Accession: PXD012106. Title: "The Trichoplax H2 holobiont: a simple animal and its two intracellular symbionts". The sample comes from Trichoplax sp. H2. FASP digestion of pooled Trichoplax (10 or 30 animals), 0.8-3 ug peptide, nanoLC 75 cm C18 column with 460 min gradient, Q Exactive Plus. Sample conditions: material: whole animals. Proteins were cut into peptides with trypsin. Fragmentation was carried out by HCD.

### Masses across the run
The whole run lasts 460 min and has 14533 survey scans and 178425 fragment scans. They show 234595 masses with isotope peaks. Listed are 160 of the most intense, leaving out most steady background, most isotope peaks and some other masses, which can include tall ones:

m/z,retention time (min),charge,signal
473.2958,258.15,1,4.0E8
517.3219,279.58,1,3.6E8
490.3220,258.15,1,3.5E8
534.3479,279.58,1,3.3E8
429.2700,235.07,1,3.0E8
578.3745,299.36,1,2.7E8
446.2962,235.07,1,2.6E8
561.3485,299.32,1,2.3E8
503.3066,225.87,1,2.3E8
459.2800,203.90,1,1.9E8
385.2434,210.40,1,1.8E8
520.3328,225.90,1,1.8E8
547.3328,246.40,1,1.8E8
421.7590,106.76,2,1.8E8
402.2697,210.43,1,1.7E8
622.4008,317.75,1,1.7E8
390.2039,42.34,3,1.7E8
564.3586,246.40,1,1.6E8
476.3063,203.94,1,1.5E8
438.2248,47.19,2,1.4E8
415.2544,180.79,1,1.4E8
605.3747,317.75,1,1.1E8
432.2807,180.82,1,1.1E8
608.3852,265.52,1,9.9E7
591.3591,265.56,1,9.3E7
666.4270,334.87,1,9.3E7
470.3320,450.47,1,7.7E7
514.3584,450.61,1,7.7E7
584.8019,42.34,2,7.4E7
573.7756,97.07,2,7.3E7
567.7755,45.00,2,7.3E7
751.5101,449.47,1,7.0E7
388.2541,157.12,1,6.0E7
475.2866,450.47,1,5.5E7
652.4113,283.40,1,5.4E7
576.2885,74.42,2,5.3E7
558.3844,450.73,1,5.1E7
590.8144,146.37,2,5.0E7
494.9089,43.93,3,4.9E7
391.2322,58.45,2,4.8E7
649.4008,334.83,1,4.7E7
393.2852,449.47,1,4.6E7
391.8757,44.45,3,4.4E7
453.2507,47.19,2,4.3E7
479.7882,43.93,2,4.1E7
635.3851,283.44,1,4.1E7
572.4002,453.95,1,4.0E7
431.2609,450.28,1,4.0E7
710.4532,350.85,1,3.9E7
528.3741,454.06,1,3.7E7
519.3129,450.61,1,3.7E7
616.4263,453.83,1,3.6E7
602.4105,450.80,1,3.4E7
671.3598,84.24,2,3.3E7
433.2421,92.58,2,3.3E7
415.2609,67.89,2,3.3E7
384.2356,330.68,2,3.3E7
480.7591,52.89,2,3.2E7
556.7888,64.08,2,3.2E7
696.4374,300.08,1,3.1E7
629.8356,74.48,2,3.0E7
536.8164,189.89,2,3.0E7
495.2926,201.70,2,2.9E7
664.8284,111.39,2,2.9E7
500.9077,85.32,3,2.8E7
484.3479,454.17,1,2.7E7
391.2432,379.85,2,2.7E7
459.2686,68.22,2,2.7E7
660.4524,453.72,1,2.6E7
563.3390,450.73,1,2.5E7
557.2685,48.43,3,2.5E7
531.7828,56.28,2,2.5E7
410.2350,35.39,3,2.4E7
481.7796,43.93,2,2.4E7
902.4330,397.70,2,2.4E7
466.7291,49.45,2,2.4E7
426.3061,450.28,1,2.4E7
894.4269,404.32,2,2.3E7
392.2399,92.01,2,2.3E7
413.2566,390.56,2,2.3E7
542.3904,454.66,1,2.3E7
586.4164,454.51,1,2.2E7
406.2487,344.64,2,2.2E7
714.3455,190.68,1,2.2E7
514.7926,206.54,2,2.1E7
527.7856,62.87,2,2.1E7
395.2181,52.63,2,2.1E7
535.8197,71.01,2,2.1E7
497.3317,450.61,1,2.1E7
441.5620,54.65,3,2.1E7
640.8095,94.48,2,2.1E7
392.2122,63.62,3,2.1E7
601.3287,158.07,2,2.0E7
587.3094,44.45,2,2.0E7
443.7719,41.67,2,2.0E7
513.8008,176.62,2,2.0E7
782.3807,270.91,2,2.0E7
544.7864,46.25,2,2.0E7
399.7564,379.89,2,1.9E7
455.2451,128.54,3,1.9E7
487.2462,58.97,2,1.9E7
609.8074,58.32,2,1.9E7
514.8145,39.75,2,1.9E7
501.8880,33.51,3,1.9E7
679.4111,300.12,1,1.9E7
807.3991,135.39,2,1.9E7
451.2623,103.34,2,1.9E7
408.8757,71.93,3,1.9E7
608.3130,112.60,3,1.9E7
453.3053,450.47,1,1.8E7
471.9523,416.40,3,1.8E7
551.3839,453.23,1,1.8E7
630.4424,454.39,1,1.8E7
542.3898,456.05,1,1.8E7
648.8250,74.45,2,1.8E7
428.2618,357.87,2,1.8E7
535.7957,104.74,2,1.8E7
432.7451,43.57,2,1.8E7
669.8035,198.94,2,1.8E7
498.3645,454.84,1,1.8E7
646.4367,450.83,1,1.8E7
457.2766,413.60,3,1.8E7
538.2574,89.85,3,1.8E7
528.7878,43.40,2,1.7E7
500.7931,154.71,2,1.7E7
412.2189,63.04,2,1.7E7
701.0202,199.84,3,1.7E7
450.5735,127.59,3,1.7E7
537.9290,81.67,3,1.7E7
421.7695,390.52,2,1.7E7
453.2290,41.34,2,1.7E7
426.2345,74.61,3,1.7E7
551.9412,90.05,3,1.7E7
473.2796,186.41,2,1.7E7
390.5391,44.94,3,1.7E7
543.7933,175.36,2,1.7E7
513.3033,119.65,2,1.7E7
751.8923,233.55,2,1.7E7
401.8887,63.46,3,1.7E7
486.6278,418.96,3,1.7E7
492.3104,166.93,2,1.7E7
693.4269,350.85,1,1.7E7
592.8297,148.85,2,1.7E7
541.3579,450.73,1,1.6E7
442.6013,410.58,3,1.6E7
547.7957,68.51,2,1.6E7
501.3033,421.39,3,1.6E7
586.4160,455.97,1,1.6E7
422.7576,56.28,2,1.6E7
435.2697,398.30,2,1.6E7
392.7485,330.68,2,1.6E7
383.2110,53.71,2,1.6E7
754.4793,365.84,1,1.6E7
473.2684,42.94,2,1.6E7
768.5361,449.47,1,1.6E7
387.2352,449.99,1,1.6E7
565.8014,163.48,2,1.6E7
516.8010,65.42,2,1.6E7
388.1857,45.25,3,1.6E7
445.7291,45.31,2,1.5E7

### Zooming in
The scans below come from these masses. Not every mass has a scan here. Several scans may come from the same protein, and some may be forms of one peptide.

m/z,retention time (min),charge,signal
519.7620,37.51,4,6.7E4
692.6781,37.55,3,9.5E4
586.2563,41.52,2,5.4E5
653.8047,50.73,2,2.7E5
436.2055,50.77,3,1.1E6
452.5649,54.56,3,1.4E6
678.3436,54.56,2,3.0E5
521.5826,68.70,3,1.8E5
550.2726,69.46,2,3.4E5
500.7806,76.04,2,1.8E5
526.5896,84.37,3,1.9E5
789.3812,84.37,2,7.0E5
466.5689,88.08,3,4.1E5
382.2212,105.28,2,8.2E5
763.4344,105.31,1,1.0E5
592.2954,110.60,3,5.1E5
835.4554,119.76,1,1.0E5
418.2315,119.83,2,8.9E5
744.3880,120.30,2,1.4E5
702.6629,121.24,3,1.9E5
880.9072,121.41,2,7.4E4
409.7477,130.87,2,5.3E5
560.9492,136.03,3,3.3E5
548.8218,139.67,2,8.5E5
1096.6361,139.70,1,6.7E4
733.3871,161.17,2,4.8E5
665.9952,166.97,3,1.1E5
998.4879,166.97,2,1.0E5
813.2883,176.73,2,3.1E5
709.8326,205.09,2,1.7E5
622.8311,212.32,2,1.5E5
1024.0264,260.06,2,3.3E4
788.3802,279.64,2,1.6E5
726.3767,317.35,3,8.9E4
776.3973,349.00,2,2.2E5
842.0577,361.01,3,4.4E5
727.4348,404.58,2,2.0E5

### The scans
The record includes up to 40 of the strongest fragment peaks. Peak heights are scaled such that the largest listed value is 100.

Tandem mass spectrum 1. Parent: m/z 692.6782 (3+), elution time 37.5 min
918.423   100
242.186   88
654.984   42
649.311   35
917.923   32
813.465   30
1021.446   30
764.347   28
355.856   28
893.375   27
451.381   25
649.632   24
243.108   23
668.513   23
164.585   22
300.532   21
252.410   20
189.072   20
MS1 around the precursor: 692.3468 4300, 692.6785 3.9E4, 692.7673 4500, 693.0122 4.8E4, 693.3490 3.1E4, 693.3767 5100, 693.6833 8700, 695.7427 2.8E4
Assignment: IKNQSNKIEQEDSAQSEK
Reliability: fairly confident, 90%
Assigned peaks:
242.186 → b(2)
243.108 → int. NQ
649.311 → y(6)
654.984 → y(17)^3+
764.347 → y(7)
813.465 → b(7)
893.375 → y(8)
917.923 → y(16)^2+
1021.446 → y(9)

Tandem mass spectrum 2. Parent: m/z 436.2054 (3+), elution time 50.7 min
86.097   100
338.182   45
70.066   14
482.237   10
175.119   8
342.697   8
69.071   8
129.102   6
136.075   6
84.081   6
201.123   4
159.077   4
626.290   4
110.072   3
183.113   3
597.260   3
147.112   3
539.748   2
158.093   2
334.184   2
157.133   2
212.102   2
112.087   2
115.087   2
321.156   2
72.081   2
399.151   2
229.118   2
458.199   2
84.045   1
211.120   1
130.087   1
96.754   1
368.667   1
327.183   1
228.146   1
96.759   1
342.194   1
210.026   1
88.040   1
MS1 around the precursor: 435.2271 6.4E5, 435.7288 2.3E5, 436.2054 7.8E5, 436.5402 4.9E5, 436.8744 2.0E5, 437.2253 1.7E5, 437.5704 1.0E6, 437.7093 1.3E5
Assignment: IDDARPGEDYR
Reliability: confident, 99%
Assigned peaks:
70.066 → Imm-P
84.045 → Imm-E-H2O
86.097 → Imm-L/I
88.040 → Imm-D
112.087 → Imm-R-NH3
136.075 → Imm-Y
158.093 → y(1)-NH3
175.119 → y(1)
201.123 → a(2)
228.146 → int. AR
229.118 → b(2)
321.156 → y(2)-NH3
338.182 → y(2)
368.667 → y(6)^2+
399.151 → int. PGED
458.199 → int. DDAR
482.237 → y(8)^2+
539.748 → y(9)^2+
597.260 → y(10)^2+

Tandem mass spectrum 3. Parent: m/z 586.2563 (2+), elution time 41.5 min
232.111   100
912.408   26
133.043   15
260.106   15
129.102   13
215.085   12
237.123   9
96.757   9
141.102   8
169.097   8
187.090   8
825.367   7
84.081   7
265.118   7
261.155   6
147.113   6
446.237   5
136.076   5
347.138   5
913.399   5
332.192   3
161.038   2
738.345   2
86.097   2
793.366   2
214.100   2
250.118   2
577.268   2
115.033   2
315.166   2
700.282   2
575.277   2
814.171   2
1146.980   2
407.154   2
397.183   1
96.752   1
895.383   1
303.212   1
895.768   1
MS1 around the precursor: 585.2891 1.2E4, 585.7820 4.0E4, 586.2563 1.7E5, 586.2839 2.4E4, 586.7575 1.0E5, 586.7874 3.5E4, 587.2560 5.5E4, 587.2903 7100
Assignment: C(+57.02)VSSYENANK
Reliability: confident, 99%
Assigned peaks:
84.081 → Imm-K-NH3
129.102 → y(1)-H2O
133.043 → a(1)
136.076 → Imm-Y
147.113 → y(1)
232.111 → a(2)
260.106 → b(2)
261.155 → y(2)
315.166 → y(3)-NH3
332.192 → y(3)
347.138 → b(3)
407.154 → int. YEN
446.237 → y(4)
575.277 → y(5)
738.345 → y(6)
825.367 → y(7)
895.383 → y(8)-NH3
912.408 → y(8)

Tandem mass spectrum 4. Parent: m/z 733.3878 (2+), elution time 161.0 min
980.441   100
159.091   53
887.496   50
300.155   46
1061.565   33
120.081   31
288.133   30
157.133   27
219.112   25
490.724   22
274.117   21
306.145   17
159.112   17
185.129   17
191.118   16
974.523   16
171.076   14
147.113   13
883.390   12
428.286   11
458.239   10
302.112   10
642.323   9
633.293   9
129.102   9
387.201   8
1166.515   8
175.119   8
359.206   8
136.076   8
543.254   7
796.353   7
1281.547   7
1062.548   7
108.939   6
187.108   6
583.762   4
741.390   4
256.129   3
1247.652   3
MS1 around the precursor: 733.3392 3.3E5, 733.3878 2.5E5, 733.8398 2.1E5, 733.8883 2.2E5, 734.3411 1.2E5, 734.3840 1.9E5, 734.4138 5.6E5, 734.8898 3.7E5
Assignment: FASVSSPGPQYVVK
Reliability: fairly confident, 90%
Assigned peaks:
120.081 → Imm-F
129.102 → y(1)-H2O
136.076 → Imm-Y
147.113 → y(1)
191.118 → a(2)
219.112 → b(2)
288.133 → b(3)-H2O
306.145 → b(3)
387.201 → b(4)-H2O
543.254 → int. PGPQY
642.323 → int. PGPQYV
887.496 → y(8)
974.523 → y(9)
1061.565 → y(10)
1247.652 → y(12)
Further peaks fit a co-eluting peptide: AIDWPSYSNQER (2+), giving y(1) 175.119, b(2) 185.129, b(3) 300.155, y(5) 633.293, y(6) 796.353, y(7) 883.390, y(8) 980.441, y(9) 1166.515, y(10) 1281.547

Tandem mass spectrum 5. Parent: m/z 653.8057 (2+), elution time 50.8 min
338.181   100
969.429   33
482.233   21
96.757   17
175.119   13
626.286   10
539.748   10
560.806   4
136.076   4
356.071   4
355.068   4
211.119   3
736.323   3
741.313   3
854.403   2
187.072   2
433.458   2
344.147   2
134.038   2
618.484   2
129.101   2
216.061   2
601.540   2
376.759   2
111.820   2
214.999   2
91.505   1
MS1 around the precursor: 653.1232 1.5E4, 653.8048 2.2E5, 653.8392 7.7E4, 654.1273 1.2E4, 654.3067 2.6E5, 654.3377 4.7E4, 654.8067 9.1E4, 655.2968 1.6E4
Same neutral mass as scan 2, at another charge and at about the same time. The peaks in common include that scan's y(1), y(2), y(8)^2+ and y(9)^2+.
Assignment: IDDARPGEDYR
Reliability: confident, 98%
Assigned peaks:
136.076 → Imm-Y
175.119 → y(1)
187.072 → int. DA
338.181 → y(2)
344.147 → b(3)
482.233 → y(8)^2+
539.748 → y(9)^2+
736.323 → y(6)
854.403 → b(8)
969.429 → b(9)

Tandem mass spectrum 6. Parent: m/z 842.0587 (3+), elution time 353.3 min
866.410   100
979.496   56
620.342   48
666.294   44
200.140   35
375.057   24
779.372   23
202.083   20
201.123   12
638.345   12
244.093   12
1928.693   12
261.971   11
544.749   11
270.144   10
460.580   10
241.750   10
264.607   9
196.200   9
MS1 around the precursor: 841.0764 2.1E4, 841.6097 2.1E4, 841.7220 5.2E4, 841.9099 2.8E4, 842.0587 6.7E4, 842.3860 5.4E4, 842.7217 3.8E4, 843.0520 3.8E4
Assignment: no confident match

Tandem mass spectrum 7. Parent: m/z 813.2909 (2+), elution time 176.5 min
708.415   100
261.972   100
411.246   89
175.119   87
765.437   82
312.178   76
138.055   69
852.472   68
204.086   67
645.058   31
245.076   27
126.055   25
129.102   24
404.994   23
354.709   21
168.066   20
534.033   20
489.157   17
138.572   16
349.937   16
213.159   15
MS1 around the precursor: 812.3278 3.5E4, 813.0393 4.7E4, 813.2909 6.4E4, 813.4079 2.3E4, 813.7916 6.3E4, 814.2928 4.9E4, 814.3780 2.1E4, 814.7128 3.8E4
Assignment: no reliable match

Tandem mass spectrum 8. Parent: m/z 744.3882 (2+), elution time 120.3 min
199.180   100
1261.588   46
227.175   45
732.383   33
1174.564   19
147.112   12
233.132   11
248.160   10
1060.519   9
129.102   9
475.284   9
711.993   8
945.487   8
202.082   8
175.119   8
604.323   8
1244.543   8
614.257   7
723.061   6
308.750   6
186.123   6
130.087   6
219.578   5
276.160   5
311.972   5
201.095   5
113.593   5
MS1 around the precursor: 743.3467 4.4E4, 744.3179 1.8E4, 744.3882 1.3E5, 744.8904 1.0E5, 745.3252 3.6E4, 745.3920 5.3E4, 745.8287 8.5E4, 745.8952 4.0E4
Assignment: LISNDNVQENLTK
Reliability: confident, 99%
Assigned peaks:
129.102 → y(1)-H2O
130.087 → y(1)-NH3
147.112 → y(1)
199.180 → a(2)
202.082 → int. SN
227.175 → b(2)
248.160 → y(2)
475.284 → y(4)
604.323 → y(5)
732.383 → y(6)
945.487 → y(8)
1060.519 → y(9)
1174.564 → y(10)
1244.543 → y(11)-NH3
1261.588 → y(11)

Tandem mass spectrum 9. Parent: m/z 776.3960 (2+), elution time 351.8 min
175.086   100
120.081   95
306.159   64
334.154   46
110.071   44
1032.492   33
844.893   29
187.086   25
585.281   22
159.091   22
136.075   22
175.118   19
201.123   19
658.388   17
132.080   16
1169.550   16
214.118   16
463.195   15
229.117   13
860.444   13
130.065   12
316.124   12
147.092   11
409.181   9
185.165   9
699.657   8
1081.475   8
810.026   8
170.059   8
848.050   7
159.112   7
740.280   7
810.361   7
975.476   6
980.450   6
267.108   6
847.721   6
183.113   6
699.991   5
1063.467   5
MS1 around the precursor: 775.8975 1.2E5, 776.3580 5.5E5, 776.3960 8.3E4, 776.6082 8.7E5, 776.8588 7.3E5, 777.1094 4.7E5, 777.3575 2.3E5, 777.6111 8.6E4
Assignment: TILSKDDSTSESLR
Reliability: tentative, 40%
Alternatives: VNHFSSYLQSRGR picked at isotope +1 (doubtful, 5%)
The fragments do not clearly separate these candidates.
Assigned peaks (top candidate):
175.118 → y(1)
658.388 → b(6)
860.444 → b(8)
Further peaks fit a co-eluting peptide: FWEVISDEHGVDPTGTYHGDSDLQLER (4+), giving b(2) 334.154, b(3) 463.195, y(8) 975.476, y(9) 1032.492, y(10) 1169.550

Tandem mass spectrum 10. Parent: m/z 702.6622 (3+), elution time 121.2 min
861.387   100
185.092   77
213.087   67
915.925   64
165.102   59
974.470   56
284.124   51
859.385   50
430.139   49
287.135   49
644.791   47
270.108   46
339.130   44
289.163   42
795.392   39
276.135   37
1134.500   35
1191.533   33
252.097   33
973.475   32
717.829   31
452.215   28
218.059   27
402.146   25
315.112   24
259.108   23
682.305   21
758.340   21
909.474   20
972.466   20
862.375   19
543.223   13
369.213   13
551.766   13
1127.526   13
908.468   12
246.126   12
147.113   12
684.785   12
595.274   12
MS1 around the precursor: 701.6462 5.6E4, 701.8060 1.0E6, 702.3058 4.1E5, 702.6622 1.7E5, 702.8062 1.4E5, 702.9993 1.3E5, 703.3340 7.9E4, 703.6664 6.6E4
Assignment: FQPADIAGTANTEKEEDNR
Reliability: fairly confident, 90%
Assigned peaks:
259.108 → b(2)-NH3
276.135 → b(2)
284.124 → int. PAD
287.135 → int. TAN
289.163 → y(2)
644.791 → y(11)-H2O^2+
682.305 → y(12)^2+
717.829 → y(13)^2+
915.925 → y(17)^2+
972.466 → b(10)
1134.500 → y(9)

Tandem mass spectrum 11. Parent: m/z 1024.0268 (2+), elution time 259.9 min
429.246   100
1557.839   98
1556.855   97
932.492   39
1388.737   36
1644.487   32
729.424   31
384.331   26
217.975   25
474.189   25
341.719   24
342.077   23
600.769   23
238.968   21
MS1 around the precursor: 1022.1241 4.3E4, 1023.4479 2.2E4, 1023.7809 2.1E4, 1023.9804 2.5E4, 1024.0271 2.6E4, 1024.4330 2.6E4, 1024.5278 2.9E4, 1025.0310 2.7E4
Assignment: STNSTPAPNAYTLPSLLGSR
Reliability: tentative, 60%
Assigned peaks:
474.189 → b(5)-NH3
729.424 → y(7)
1388.737 → y(13)
1556.855 → y(15)

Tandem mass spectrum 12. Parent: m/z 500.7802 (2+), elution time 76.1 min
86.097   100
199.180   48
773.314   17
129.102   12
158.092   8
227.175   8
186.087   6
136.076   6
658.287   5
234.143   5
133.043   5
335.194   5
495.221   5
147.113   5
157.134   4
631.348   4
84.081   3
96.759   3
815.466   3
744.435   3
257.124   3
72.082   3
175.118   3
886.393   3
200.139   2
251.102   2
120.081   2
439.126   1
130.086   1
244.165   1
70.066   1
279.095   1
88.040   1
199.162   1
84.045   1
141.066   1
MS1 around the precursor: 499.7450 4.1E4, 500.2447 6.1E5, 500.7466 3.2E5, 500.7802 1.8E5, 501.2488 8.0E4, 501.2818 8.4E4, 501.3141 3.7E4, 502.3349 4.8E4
Assignment: NAALTNLQR
Reliability: confident, 99%
Assigned peaks:
84.045 → Imm-Q-NH3
86.097 → Imm-L/I
158.092 → a(2)
175.118 → y(1)
186.087 → b(2)
257.124 → b(3)
631.348 → y(5)
744.435 → y(6)
815.466 → y(7)
Further peaks fit a co-eluting peptide: LIDYC(+57.02)TSK (2+), giving y(1) 147.113, b(2) 227.175, y(2) 234.143, y(3) 335.194, y(4) 495.221, y(5) 658.287, y(6) 773.314, y(7) 886.393

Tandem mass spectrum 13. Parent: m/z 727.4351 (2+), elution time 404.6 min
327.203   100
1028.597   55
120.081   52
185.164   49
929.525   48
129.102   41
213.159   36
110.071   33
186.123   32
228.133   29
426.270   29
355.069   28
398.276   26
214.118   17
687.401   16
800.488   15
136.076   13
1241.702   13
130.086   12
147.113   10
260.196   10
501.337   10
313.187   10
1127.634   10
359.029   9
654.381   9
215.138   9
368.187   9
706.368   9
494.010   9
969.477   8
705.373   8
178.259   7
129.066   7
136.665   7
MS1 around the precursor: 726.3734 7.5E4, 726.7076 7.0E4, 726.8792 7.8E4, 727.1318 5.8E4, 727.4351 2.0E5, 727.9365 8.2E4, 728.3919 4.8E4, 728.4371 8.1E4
Assignment: VLNVVEIADQILK
Reliability: confident, 99%
Assigned peaks:
129.102 → y(1)-H2O
130.086 → y(1)-NH3
147.113 → y(1)
185.164 → a(2)
186.123 → int. NV-CO
213.159 → b(2)
214.118 → int. NV
228.133 → int. LN
260.196 → y(2)
313.187 → int. NVV
327.203 → b(3)
398.276 → a(4)
426.270 → b(4)
501.337 → y(4)
654.381 → b(6)
687.401 → y(6)
800.488 → y(7)
929.525 → y(8)
1028.597 → y(9)
1241.702 → y(11)

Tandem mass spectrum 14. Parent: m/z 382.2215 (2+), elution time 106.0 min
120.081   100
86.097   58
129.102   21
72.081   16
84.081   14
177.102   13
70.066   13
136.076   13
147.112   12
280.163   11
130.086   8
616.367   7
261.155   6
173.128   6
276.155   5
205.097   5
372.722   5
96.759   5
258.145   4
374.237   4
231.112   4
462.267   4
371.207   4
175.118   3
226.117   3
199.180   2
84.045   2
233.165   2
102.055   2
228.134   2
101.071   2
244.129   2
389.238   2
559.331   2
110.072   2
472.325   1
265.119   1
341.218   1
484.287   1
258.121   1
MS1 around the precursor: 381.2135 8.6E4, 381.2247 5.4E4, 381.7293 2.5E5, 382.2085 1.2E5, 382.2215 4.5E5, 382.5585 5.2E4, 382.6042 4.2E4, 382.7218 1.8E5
Assignment: FGGLIEK
Reliability: confident, 99%
Assigned peaks:
84.045 → Imm-E-H2O
84.081 → Imm-K-NH3
86.097 → Imm-L/I
102.055 → Imm-E
120.081 → Imm-F
129.102 → y(1)-H2O
130.086 → y(1)-NH3
147.112 → y(1)
177.102 → a(2)
205.097 → b(2)
228.134 → int. GGL
258.145 → y(2)-H2O
276.155 → y(2)
341.218 → int. GGLI
389.238 → y(3)
616.367 → y(6)

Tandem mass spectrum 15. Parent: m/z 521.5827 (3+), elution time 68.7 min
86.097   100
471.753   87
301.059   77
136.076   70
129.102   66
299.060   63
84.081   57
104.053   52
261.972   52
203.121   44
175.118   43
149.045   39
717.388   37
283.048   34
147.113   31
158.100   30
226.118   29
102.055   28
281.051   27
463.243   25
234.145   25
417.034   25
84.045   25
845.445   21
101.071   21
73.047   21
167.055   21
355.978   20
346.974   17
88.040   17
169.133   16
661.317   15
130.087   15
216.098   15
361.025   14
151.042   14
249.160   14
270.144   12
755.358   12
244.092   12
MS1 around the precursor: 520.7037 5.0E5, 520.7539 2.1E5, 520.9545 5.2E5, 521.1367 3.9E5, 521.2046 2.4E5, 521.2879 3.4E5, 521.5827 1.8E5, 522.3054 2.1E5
Assignment: RAETEDSLYYTSK
Reliability: fairly confident, 90%
Assigned peaks:
84.045 → Imm-E-H2O
84.081 → Imm-K-NH3
86.097 → Imm-L/I
88.040 → Imm-D
102.055 → Imm-E
129.102 → y(1)-H2O
130.087 → y(1)-NH3
136.076 → Imm-Y
147.113 → y(1)
234.145 → y(2)
661.317 → y(5)

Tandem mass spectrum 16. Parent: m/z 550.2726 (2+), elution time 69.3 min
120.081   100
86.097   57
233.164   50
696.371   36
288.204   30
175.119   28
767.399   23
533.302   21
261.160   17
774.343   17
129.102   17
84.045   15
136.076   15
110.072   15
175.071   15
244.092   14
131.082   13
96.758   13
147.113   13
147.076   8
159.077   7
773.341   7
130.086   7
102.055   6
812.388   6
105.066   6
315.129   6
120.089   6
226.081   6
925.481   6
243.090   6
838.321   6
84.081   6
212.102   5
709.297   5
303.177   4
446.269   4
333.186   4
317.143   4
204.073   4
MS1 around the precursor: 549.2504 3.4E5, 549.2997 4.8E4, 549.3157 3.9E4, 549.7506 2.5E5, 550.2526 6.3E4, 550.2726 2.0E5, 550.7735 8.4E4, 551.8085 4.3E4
Assignment: SSSAAYSLSAR
Reliability: confident, 99%
Assigned peaks:
86.097 → Imm-L/I
136.076 → Imm-Y
147.076 → a(2)
175.071 → b(2)
175.119 → y(1)
244.092 → b(3)-H2O
315.129 → b(4)-H2O
317.143 → int. SSAA
333.186 → y(3)
446.269 → y(4)
533.302 → y(5)
696.371 → y(6)
767.399 → y(7)
925.481 → y(9)

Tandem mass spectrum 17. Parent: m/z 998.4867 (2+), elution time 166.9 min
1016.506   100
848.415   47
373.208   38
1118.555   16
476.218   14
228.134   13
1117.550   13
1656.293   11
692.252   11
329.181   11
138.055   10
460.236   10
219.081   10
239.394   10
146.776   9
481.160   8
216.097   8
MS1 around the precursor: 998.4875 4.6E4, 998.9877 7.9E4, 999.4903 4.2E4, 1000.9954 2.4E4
Assignment: INTTSSFQTPAPGAYSPEK
Reliability: fairly confident, 90%
Assigned peaks:
216.097 → int. NT
228.134 → b(2)
329.181 → b(3)
373.208 → y(3)
460.236 → y(4)
848.415 → y(8)
1016.506 → y(10)
1117.550 → y(11)
1118.555 → y(11) iso1

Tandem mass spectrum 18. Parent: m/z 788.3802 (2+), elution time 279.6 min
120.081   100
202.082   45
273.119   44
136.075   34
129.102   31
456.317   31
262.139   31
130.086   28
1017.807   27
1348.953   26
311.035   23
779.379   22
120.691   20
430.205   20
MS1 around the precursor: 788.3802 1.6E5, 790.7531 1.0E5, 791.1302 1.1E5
Assignment: KLNM(+15.99)SSFC(+57.02)KTTDK
Reliability: tentative, 60%
Assigned peaks:
120.081 → Imm-F
129.102 → y(1)-H2O
130.086 → y(1)-NH3
262.139 → y(2)
779.379 → precursor-H2O^2+

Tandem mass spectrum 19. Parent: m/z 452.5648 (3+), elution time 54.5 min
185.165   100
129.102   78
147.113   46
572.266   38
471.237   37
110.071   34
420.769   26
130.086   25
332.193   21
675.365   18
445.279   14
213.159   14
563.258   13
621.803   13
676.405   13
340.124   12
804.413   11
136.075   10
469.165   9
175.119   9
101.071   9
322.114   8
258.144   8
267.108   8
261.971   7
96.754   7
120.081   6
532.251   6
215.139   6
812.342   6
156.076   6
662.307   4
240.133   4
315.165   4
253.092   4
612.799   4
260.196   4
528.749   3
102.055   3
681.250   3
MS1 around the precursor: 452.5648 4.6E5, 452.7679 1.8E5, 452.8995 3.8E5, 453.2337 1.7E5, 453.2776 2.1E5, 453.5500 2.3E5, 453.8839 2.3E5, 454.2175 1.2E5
Assignment: LVSDHETEIGQK
Reliability: confident, 99%
Assigned peaks:
101.071 → Imm-Q
102.055 → Imm-E
110.071 → Imm-H
129.102 → y(1)-H2O
130.086 → y(1)-NH3
147.113 → y(1)
185.165 → a(2)
213.159 → b(2)
253.092 → int. DH
258.144 → y(2)-NH3
267.108 → int. HE
315.165 → y(3)-NH3
322.114 → int. SDH-H2O
332.193 → y(3)
340.124 → int. SDH
445.279 → y(4)
469.165 → int. SDHE
471.237 → y(8)^2+
528.749 → y(9)^2+
532.251 → b(10)-H2O^2+
563.258 → y(10)-H2O^2+
572.266 → y(10)^2+
612.799 → y(11)-H2O^2+
621.803 → y(11)^2+
675.365 → y(6)
804.413 → y(7)

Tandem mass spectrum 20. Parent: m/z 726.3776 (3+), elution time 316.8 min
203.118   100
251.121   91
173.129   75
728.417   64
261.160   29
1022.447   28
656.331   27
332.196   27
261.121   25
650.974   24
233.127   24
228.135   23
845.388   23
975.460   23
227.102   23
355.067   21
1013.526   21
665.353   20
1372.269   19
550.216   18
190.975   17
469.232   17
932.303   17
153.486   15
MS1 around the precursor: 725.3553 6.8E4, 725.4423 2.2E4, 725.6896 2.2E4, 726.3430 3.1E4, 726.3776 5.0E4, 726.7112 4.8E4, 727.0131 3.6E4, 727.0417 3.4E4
Assignment: unknown

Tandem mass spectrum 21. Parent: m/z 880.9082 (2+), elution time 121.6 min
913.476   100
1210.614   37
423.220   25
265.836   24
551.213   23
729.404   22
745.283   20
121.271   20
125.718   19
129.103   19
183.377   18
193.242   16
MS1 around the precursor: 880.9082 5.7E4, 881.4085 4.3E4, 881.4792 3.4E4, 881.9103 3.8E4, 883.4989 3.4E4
Assignment: YGSQDPEAPPTNLESR
Reliability: tentative, 60%
Assigned peaks:
551.213 → b(5)
913.476 → y(8)
1210.614 → y(11)

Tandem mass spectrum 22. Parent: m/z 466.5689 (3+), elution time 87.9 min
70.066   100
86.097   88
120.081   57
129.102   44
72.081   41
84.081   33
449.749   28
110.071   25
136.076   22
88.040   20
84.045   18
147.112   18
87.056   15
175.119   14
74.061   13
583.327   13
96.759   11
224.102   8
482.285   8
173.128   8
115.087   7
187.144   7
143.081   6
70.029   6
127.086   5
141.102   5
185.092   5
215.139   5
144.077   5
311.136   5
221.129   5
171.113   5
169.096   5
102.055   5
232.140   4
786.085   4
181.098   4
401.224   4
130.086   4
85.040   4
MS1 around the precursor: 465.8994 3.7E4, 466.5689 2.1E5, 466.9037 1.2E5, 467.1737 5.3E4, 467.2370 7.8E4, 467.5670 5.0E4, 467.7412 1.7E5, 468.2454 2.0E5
Assignment: NGPSGSPAFTLHGR
Reliability: fairly confident, 90%
Assigned peaks:
70.066 → Imm-P
74.061 → Imm-T
86.097 → Imm-L/I
87.056 → a(1)
110.071 → Imm-H
120.081 → Imm-F
141.102 → int. PA-CO
144.077 → a(2)
169.096 → int. PA
175.119 → y(1)
185.092 → int. PS
187.144 → int. TL-CO
215.139 → int. TL
232.140 → y(2)
401.224 → y(7)^2+
449.749 → y(8)^2+
482.285 → y(4)
583.327 → y(5)

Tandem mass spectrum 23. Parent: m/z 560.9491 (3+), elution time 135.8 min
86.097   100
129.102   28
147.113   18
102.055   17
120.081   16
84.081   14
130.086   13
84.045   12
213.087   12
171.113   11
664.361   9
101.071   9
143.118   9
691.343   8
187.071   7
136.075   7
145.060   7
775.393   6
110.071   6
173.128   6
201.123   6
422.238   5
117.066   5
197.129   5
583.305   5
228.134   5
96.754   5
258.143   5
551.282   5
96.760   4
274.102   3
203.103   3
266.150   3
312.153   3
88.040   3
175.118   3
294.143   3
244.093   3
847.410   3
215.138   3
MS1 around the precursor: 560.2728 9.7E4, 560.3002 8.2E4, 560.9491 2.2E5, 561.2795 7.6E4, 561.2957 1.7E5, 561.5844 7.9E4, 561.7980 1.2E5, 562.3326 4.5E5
Assignment: LGESEGVLTKEEFDK
Reliability: leaning, 70%
Assigned peaks:
84.045 → Imm-E-H2O
84.081 → Imm-K-NH3
86.097 → Imm-L/I
88.040 → Imm-D
102.055 → Imm-E
120.081 → Imm-F
129.102 → y(1)-H2O
130.086 → y(1)-NH3
143.118 → a(2)
147.113 → y(1)
171.113 → b(2)
187.071 → int. GE
197.129 → int. LT-H2O
215.138 → int. LT
258.143 → int. KE
274.102 → int. GES
583.305 → y(10)^2+
691.343 → y(12)^2+

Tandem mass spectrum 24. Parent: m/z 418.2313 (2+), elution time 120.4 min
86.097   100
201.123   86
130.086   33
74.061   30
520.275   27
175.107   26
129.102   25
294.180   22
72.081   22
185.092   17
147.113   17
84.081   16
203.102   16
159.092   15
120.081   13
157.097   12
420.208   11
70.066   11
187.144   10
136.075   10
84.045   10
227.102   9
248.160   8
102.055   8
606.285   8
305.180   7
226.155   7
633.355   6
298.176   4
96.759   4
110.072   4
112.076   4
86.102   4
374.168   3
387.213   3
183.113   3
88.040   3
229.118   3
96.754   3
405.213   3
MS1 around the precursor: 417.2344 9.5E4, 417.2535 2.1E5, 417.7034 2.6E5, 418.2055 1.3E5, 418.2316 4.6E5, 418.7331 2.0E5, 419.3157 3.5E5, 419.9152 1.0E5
Assignment: TTLPEFK
Reliability: confident, 98%
Assigned peaks:
70.066 → Imm-P
74.061 → a(1)
84.045 → Imm-E-H2O
84.081 → Imm-K-NH3
86.097 → Imm-L/I
102.055 → Imm-E
120.081 → Imm-F
129.102 → y(1)-H2O
130.086 → y(1)-NH3
147.113 → y(1)
175.107 → a(2)
185.092 → b(2)-H2O
203.102 → b(2)
227.102 → int. PE
294.180 → y(2)
298.176 → b(3)-H2O
374.168 → int. PEF
405.213 → y(3)-H2O
520.275 → y(4)
633.355 → y(5)

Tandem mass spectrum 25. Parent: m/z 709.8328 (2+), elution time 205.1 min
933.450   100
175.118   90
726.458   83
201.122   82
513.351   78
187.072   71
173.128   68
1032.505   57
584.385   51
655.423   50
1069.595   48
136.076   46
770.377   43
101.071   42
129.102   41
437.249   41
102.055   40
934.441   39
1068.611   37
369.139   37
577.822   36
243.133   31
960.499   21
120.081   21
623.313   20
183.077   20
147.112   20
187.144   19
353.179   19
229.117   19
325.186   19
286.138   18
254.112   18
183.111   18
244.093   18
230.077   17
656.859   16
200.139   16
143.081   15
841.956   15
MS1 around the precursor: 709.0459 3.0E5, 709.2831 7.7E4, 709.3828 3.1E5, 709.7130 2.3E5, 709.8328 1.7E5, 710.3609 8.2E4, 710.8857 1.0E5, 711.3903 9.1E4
Assignment: EAGEVYFADVYR
Reliability: confident, 99%
Assigned peaks:
102.055 → a(1)
120.081 → Imm-F
136.076 → Imm-Y
175.118 → y(1)
183.077 → b(2)-H2O
286.138 → int. GEV
369.139 → b(4)-H2O
437.249 → y(3)
623.313 → y(5)
770.377 → y(6)
933.450 → y(7)
1032.505 → y(8)
Further peaks fit a co-eluting peptide: LSDQSGNIEINDIAAAPLKR (3+), giving b(2) 201.122, y(4) 513.351, y(5) 584.385, y(6) 655.423, y(7) 726.458, y(10) 1068.611

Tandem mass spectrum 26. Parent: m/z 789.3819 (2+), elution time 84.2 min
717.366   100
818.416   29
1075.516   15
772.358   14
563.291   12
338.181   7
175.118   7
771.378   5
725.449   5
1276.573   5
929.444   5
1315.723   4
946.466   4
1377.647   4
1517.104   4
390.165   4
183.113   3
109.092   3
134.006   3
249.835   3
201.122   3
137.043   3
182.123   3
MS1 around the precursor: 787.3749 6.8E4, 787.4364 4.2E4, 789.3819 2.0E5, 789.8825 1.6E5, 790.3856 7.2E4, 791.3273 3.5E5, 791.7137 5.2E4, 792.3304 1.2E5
Assignment: ISTSNEQTPGPGAYR
Reliability: confident, 99%
Assigned peaks:
175.118 → y(1)
183.113 → b(2)-H2O
201.122 → b(2)
338.181 → y(2)
563.291 → y(5)
717.366 → y(7)
818.416 → y(8)
929.444 → y(9)-NH3
946.466 → y(9)
1075.516 → y(10)
1276.573 → y(12)
1377.647 → y(13)

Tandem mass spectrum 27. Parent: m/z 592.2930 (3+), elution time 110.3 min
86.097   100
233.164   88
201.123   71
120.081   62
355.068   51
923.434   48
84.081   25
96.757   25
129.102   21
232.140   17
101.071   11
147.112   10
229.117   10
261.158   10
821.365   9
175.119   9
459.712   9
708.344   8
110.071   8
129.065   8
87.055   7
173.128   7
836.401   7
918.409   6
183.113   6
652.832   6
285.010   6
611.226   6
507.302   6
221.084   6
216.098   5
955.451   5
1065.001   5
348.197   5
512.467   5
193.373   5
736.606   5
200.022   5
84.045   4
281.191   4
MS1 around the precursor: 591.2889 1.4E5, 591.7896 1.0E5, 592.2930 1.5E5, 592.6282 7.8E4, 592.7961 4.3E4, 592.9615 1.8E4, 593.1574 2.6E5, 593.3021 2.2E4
Assignment: ISC(+57.02)SKPLAPPLGSC(+57.02)C(+57.02)K
Reliability: fairly confident, 90%
Assigned peaks:
84.081 → Imm-K-NH3
86.097 → Imm-L/I
129.102 → y(1)-H2O
147.112 → y(1)
173.128 → a(2)
183.113 → b(2)-H2O
201.123 → b(2)
459.712 → y(8)^2+
611.226 → y(5)
821.365 → y(7)
918.409 → y(8)

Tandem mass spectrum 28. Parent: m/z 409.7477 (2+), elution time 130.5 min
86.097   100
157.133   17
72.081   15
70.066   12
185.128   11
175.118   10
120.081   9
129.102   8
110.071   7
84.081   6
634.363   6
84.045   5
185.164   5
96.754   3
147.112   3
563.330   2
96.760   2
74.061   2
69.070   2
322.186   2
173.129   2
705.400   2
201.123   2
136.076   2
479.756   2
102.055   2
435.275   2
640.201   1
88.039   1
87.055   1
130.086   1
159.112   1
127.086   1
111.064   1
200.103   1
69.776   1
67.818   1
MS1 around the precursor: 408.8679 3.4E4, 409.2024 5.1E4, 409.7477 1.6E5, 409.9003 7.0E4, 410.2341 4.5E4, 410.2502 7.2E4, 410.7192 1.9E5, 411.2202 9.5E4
Assignment: IAAQLFR
Reliability: confident, 99%
Assigned peaks:
84.045 → Imm-Q-NH3
86.097 → Imm-L/I
120.081 → Imm-F
157.133 → a(2)
175.118 → y(1)
185.128 → b(2)
200.103 → int. AQ
322.186 → y(2)
435.275 → y(3)
563.330 → y(4)
634.363 → y(5)
705.400 → y(6)

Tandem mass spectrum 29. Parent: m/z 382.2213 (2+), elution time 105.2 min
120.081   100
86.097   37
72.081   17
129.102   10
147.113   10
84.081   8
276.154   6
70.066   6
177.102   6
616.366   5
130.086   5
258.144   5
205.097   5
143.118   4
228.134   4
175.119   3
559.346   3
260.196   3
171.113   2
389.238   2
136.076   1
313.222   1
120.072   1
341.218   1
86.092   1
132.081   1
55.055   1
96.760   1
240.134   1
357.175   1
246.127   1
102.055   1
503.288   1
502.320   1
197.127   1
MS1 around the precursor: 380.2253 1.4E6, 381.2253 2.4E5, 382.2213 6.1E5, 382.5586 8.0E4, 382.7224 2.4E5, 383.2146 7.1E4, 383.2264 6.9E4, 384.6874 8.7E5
Same precursor as scan 14. Recurring here: that scan's b(2), y(1), y(2), y(3) and y(6).
Assignment: FGGLIEK
Reliability: confident, 99%
Assigned peaks:
84.081 → Imm-K-NH3
86.097 → Imm-L/I
102.055 → Imm-E
120.081 → Imm-F
129.102 → y(1)-H2O
130.086 → y(1)-NH3
143.118 → int. GL-CO
147.113 → y(1)
171.113 → int. GL
177.102 → a(2)
205.097 → b(2)
228.134 → int. GGL
258.144 → y(2)-H2O
276.154 → y(2)
341.218 → int. GGLI
389.238 → y(3)
502.320 → y(4)
559.346 → y(5)
616.366 → y(6)

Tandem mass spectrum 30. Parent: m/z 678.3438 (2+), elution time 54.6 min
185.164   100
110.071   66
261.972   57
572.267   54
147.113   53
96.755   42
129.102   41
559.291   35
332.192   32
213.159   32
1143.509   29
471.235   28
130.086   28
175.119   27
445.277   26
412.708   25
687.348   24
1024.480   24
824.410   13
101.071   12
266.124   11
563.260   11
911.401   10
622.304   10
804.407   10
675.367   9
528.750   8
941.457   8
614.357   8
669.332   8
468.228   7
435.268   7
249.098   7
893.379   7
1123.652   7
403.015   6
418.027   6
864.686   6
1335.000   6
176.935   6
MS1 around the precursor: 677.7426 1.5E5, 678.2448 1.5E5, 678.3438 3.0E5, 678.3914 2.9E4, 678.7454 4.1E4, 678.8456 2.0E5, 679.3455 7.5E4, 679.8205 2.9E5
The same neutral mass as scan 19, in a different charge state and at about the same time. Shared peaks include that scan's y(1), y(3), y(4), y(6), y(7), y(8)^2+, y(9)^2+ and y(10)^2+.
Assignment: LVSDHETEIGQK
Reliability: confident, 99%
Assigned peaks:
101.071 → Imm-Q
110.071 → Imm-H
129.102 → y(1)-H2O
130.086 → y(1)-NH3
147.113 → y(1)
185.164 → a(2)
213.159 → b(2)
332.192 → y(3)
445.277 → y(4)
471.235 → y(8)^2+
528.750 → y(9)^2+
563.260 → y(10)-H2O^2+
572.267 → y(10)^2+
669.332 → precursor-H2O^2+
675.367 → y(6)
804.407 → y(7)
911.401 → b(8)
941.457 → y(8)
1024.480 → b(9)
1143.509 → y(10)

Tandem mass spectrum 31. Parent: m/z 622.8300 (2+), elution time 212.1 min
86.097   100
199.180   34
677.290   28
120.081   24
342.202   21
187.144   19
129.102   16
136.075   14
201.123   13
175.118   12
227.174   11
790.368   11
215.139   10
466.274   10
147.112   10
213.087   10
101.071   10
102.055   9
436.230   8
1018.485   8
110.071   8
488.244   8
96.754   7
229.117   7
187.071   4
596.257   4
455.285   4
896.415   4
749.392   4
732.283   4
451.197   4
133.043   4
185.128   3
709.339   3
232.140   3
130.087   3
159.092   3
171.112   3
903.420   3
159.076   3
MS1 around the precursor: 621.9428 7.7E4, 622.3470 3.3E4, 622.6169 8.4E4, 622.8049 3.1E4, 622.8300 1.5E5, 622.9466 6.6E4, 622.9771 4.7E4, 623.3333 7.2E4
Assignment: LLDILPEC(+57.02)GSK
Reliability: confident, 99%
Assigned peaks:
86.097 → Imm-L/I
102.055 → Imm-E
129.102 → y(1)-H2O
130.087 → y(1)-NH3
133.043 → Imm-C(cam)
147.112 → y(1)
199.180 → a(2)
201.123 → int. LD-CO
227.174 → b(2)
229.117 → int. LD
342.202 → b(3)
451.197 → y(4)
455.285 → b(4)
677.290 → y(6)
790.368 → y(7)
1018.485 → y(9)

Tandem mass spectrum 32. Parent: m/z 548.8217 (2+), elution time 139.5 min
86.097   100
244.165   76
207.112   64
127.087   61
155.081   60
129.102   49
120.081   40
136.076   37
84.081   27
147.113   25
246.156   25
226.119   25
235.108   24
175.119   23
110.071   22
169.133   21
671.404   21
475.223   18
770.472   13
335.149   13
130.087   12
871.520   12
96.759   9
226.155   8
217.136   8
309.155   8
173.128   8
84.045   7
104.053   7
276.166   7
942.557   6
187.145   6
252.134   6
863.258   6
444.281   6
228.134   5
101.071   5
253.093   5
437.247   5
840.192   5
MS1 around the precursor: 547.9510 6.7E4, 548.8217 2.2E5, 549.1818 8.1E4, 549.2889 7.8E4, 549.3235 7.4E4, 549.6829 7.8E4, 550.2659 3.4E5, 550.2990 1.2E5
Assignment: GPATVQVSIPK
Reliability: confident, 99%
Assigned peaks:
84.045 → Imm-Q-NH3
84.081 → Imm-K-NH3
86.097 → Imm-L/I
101.071 → Imm-Q
127.087 → a(2)
129.102 → y(1)-H2O
130.087 → y(1)-NH3
147.113 → y(1)
155.081 → b(2)
226.119 → b(3)
226.155 → y(2)-H2O
228.134 → int. VQ
244.165 → y(2)
309.155 → b(4)-H2O
444.281 → y(4)
671.404 → y(6)
770.472 → y(7)
871.520 → y(8)
942.557 → y(9)

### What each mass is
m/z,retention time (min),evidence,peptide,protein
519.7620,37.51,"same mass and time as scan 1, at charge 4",IKNQSNKIEQEDSAQSEK,GYF domain-containing protein (B3S4G1)
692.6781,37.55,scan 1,IKNQSNKIEQEDSAQSEK,GYF domain-containing protein (B3S4G1)
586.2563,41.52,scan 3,C(+57.02)VSSYENANK,PX domain-containing protein (B3S0M6)
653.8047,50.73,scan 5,IDDARPGEDYR,K Homology domain-containing protein (B3S810)
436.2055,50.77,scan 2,IDDARPGEDYR,K Homology domain-containing protein (B3S810)
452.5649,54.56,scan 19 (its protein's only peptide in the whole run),LVSDHETEIGQK,G-protein coupled receptors family 2 profile 2 domain-containing protein (B3S035) (rests on one peptide)
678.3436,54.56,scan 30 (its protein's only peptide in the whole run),LVSDHETEIGQK,G-protein coupled receptors family 2 profile 2 domain-containing protein (B3S035) (rests on one peptide)
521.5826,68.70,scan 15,RAETEDSLYYTSK,GYF domain-containing protein (B3S4G1)
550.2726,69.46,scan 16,SSSAAYSLSAR,Uncharacterized protein (B3SC03)
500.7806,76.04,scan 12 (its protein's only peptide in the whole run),NAALTNLQR,SEC7 domain-containing protein (B3RW53) (rests on one peptide)
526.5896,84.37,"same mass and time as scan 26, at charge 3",ISTSNEQTPGPGAYR,Uncharacterized protein (B3SC03)
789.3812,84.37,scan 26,ISTSNEQTPGPGAYR,Uncharacterized protein (B3SC03)
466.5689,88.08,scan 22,NGPSGSPAFTLHGR,Uncharacterized protein (B3SC03)
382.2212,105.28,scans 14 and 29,FGGLIEK,PX domain-containing protein (B3S0M6)
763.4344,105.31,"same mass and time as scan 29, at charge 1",FGGLIEK,PX domain-containing protein (B3S0M6)
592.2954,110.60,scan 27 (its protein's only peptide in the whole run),ISC(+57.02)SKPLAPPLGSC(+57.02)C(+57.02)K,Protein amnionless (B3SA84) (rests on one peptide)
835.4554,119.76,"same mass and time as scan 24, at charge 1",TTLPEFK,PX domain-containing protein (B3S0M6)
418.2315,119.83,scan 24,TTLPEFK,PX domain-containing protein (B3S0M6)
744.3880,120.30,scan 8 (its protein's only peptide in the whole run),LISNDNVQENLTK,Uncharacterized protein (B3S8G2) (rests on one peptide)
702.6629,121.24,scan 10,FQPADIAGTANTEKEEDNR,GYF domain-containing protein (B3S4G1)
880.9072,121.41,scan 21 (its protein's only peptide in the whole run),YGSQDPEAPPTNLESR (uncertain),"Uncharacterized protein (B3S7W6), if the peptide is right (rests on one peptide)"
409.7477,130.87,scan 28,IAAQLFR,PX domain-containing protein (B3S0M6)
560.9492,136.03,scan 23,LGESEGVLTKEEFDK (uncertain),"PX domain-containing protein (B3S0M6), if the peptide is right"
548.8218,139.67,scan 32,GPATVQVSIPK,K Homology domain-containing protein (B3S810)
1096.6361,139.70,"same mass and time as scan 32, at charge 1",GPATVQVSIPK,K Homology domain-containing protein (B3S810)
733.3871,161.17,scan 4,FASVSSPGPQYVVK,Uncharacterized protein (B3SC03)
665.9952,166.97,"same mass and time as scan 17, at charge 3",INTTSSFQTPAPGAYSPEK,Uncharacterized protein (B3SC03)
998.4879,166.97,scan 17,INTTSSFQTPAPGAYSPEK,Uncharacterized protein (B3SC03)
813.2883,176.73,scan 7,unlabelled,-
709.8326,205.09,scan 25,EAGEVYFADVYR,RRM domain-containing protein (B3RJV7)
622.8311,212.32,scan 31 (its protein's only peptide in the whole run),LLDILPEC(+57.02)GSK,CARD domain-containing protein (B3S622) (rests on one peptide)
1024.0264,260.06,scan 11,STNSTPAPNAYTLPSLLGSR (uncertain),"Uncharacterized protein (B3SC03), if the peptide is right"
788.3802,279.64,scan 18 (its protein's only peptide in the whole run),KLNM(+15.99)SSFC(+57.02)KTTDK (uncertain),"Ubiquitin carboxyl-terminal hydrolase (B3RQZ8), if the peptide is right (rests on one peptide)"
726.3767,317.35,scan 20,unlabelled,-
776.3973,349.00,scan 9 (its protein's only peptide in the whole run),TILSKDDSTSESLR (only a guess),"Fibronectin type-III domain-containing protein (B3S1D6), if the peptide is right (rests on one peptide)"
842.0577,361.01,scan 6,unlabelled,-
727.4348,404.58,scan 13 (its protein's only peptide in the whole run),VLNVVEIADQILK,MED11 (rests on one peptide)

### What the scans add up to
- Scans 1, 10 and 15: 3 peptides of GYF domain-containing protein (TRIADDRAFT_28719, B3S4G1, Trichoplax adhaerens). These scans cover residues 108-125, 177-195 and 283-295 of its 303 residues.
- Scans 2, 5 and 32: 2 peptides of K Homology domain-containing protein (TRIADDRAFT_30852, B3S810, Trichoplax adhaerens). These scans cover residues 20-30 and 57-67 of its 97 residues.
- Scans 3, 14, 24, 28 and 29: 4 peptides of PX domain-containing protein (TRIADDRAFT_57104, B3S0M6, Trichoplax adhaerens). These scans cover residues 52-58, 236-242, 282-291 and 356-362 of its 372 residues. Scan 23 may belong here too.
- Scans 4, 16, 17, 22 and 26: 5 peptides of Uncharacterized protein (TRIADDRAFT_33050, B3SC03, Trichoplax adhaerens). These scans cover residues 47-60, 66-98, 144-154 and 157-171 of its 241 residues. Scan 11 may belong here too.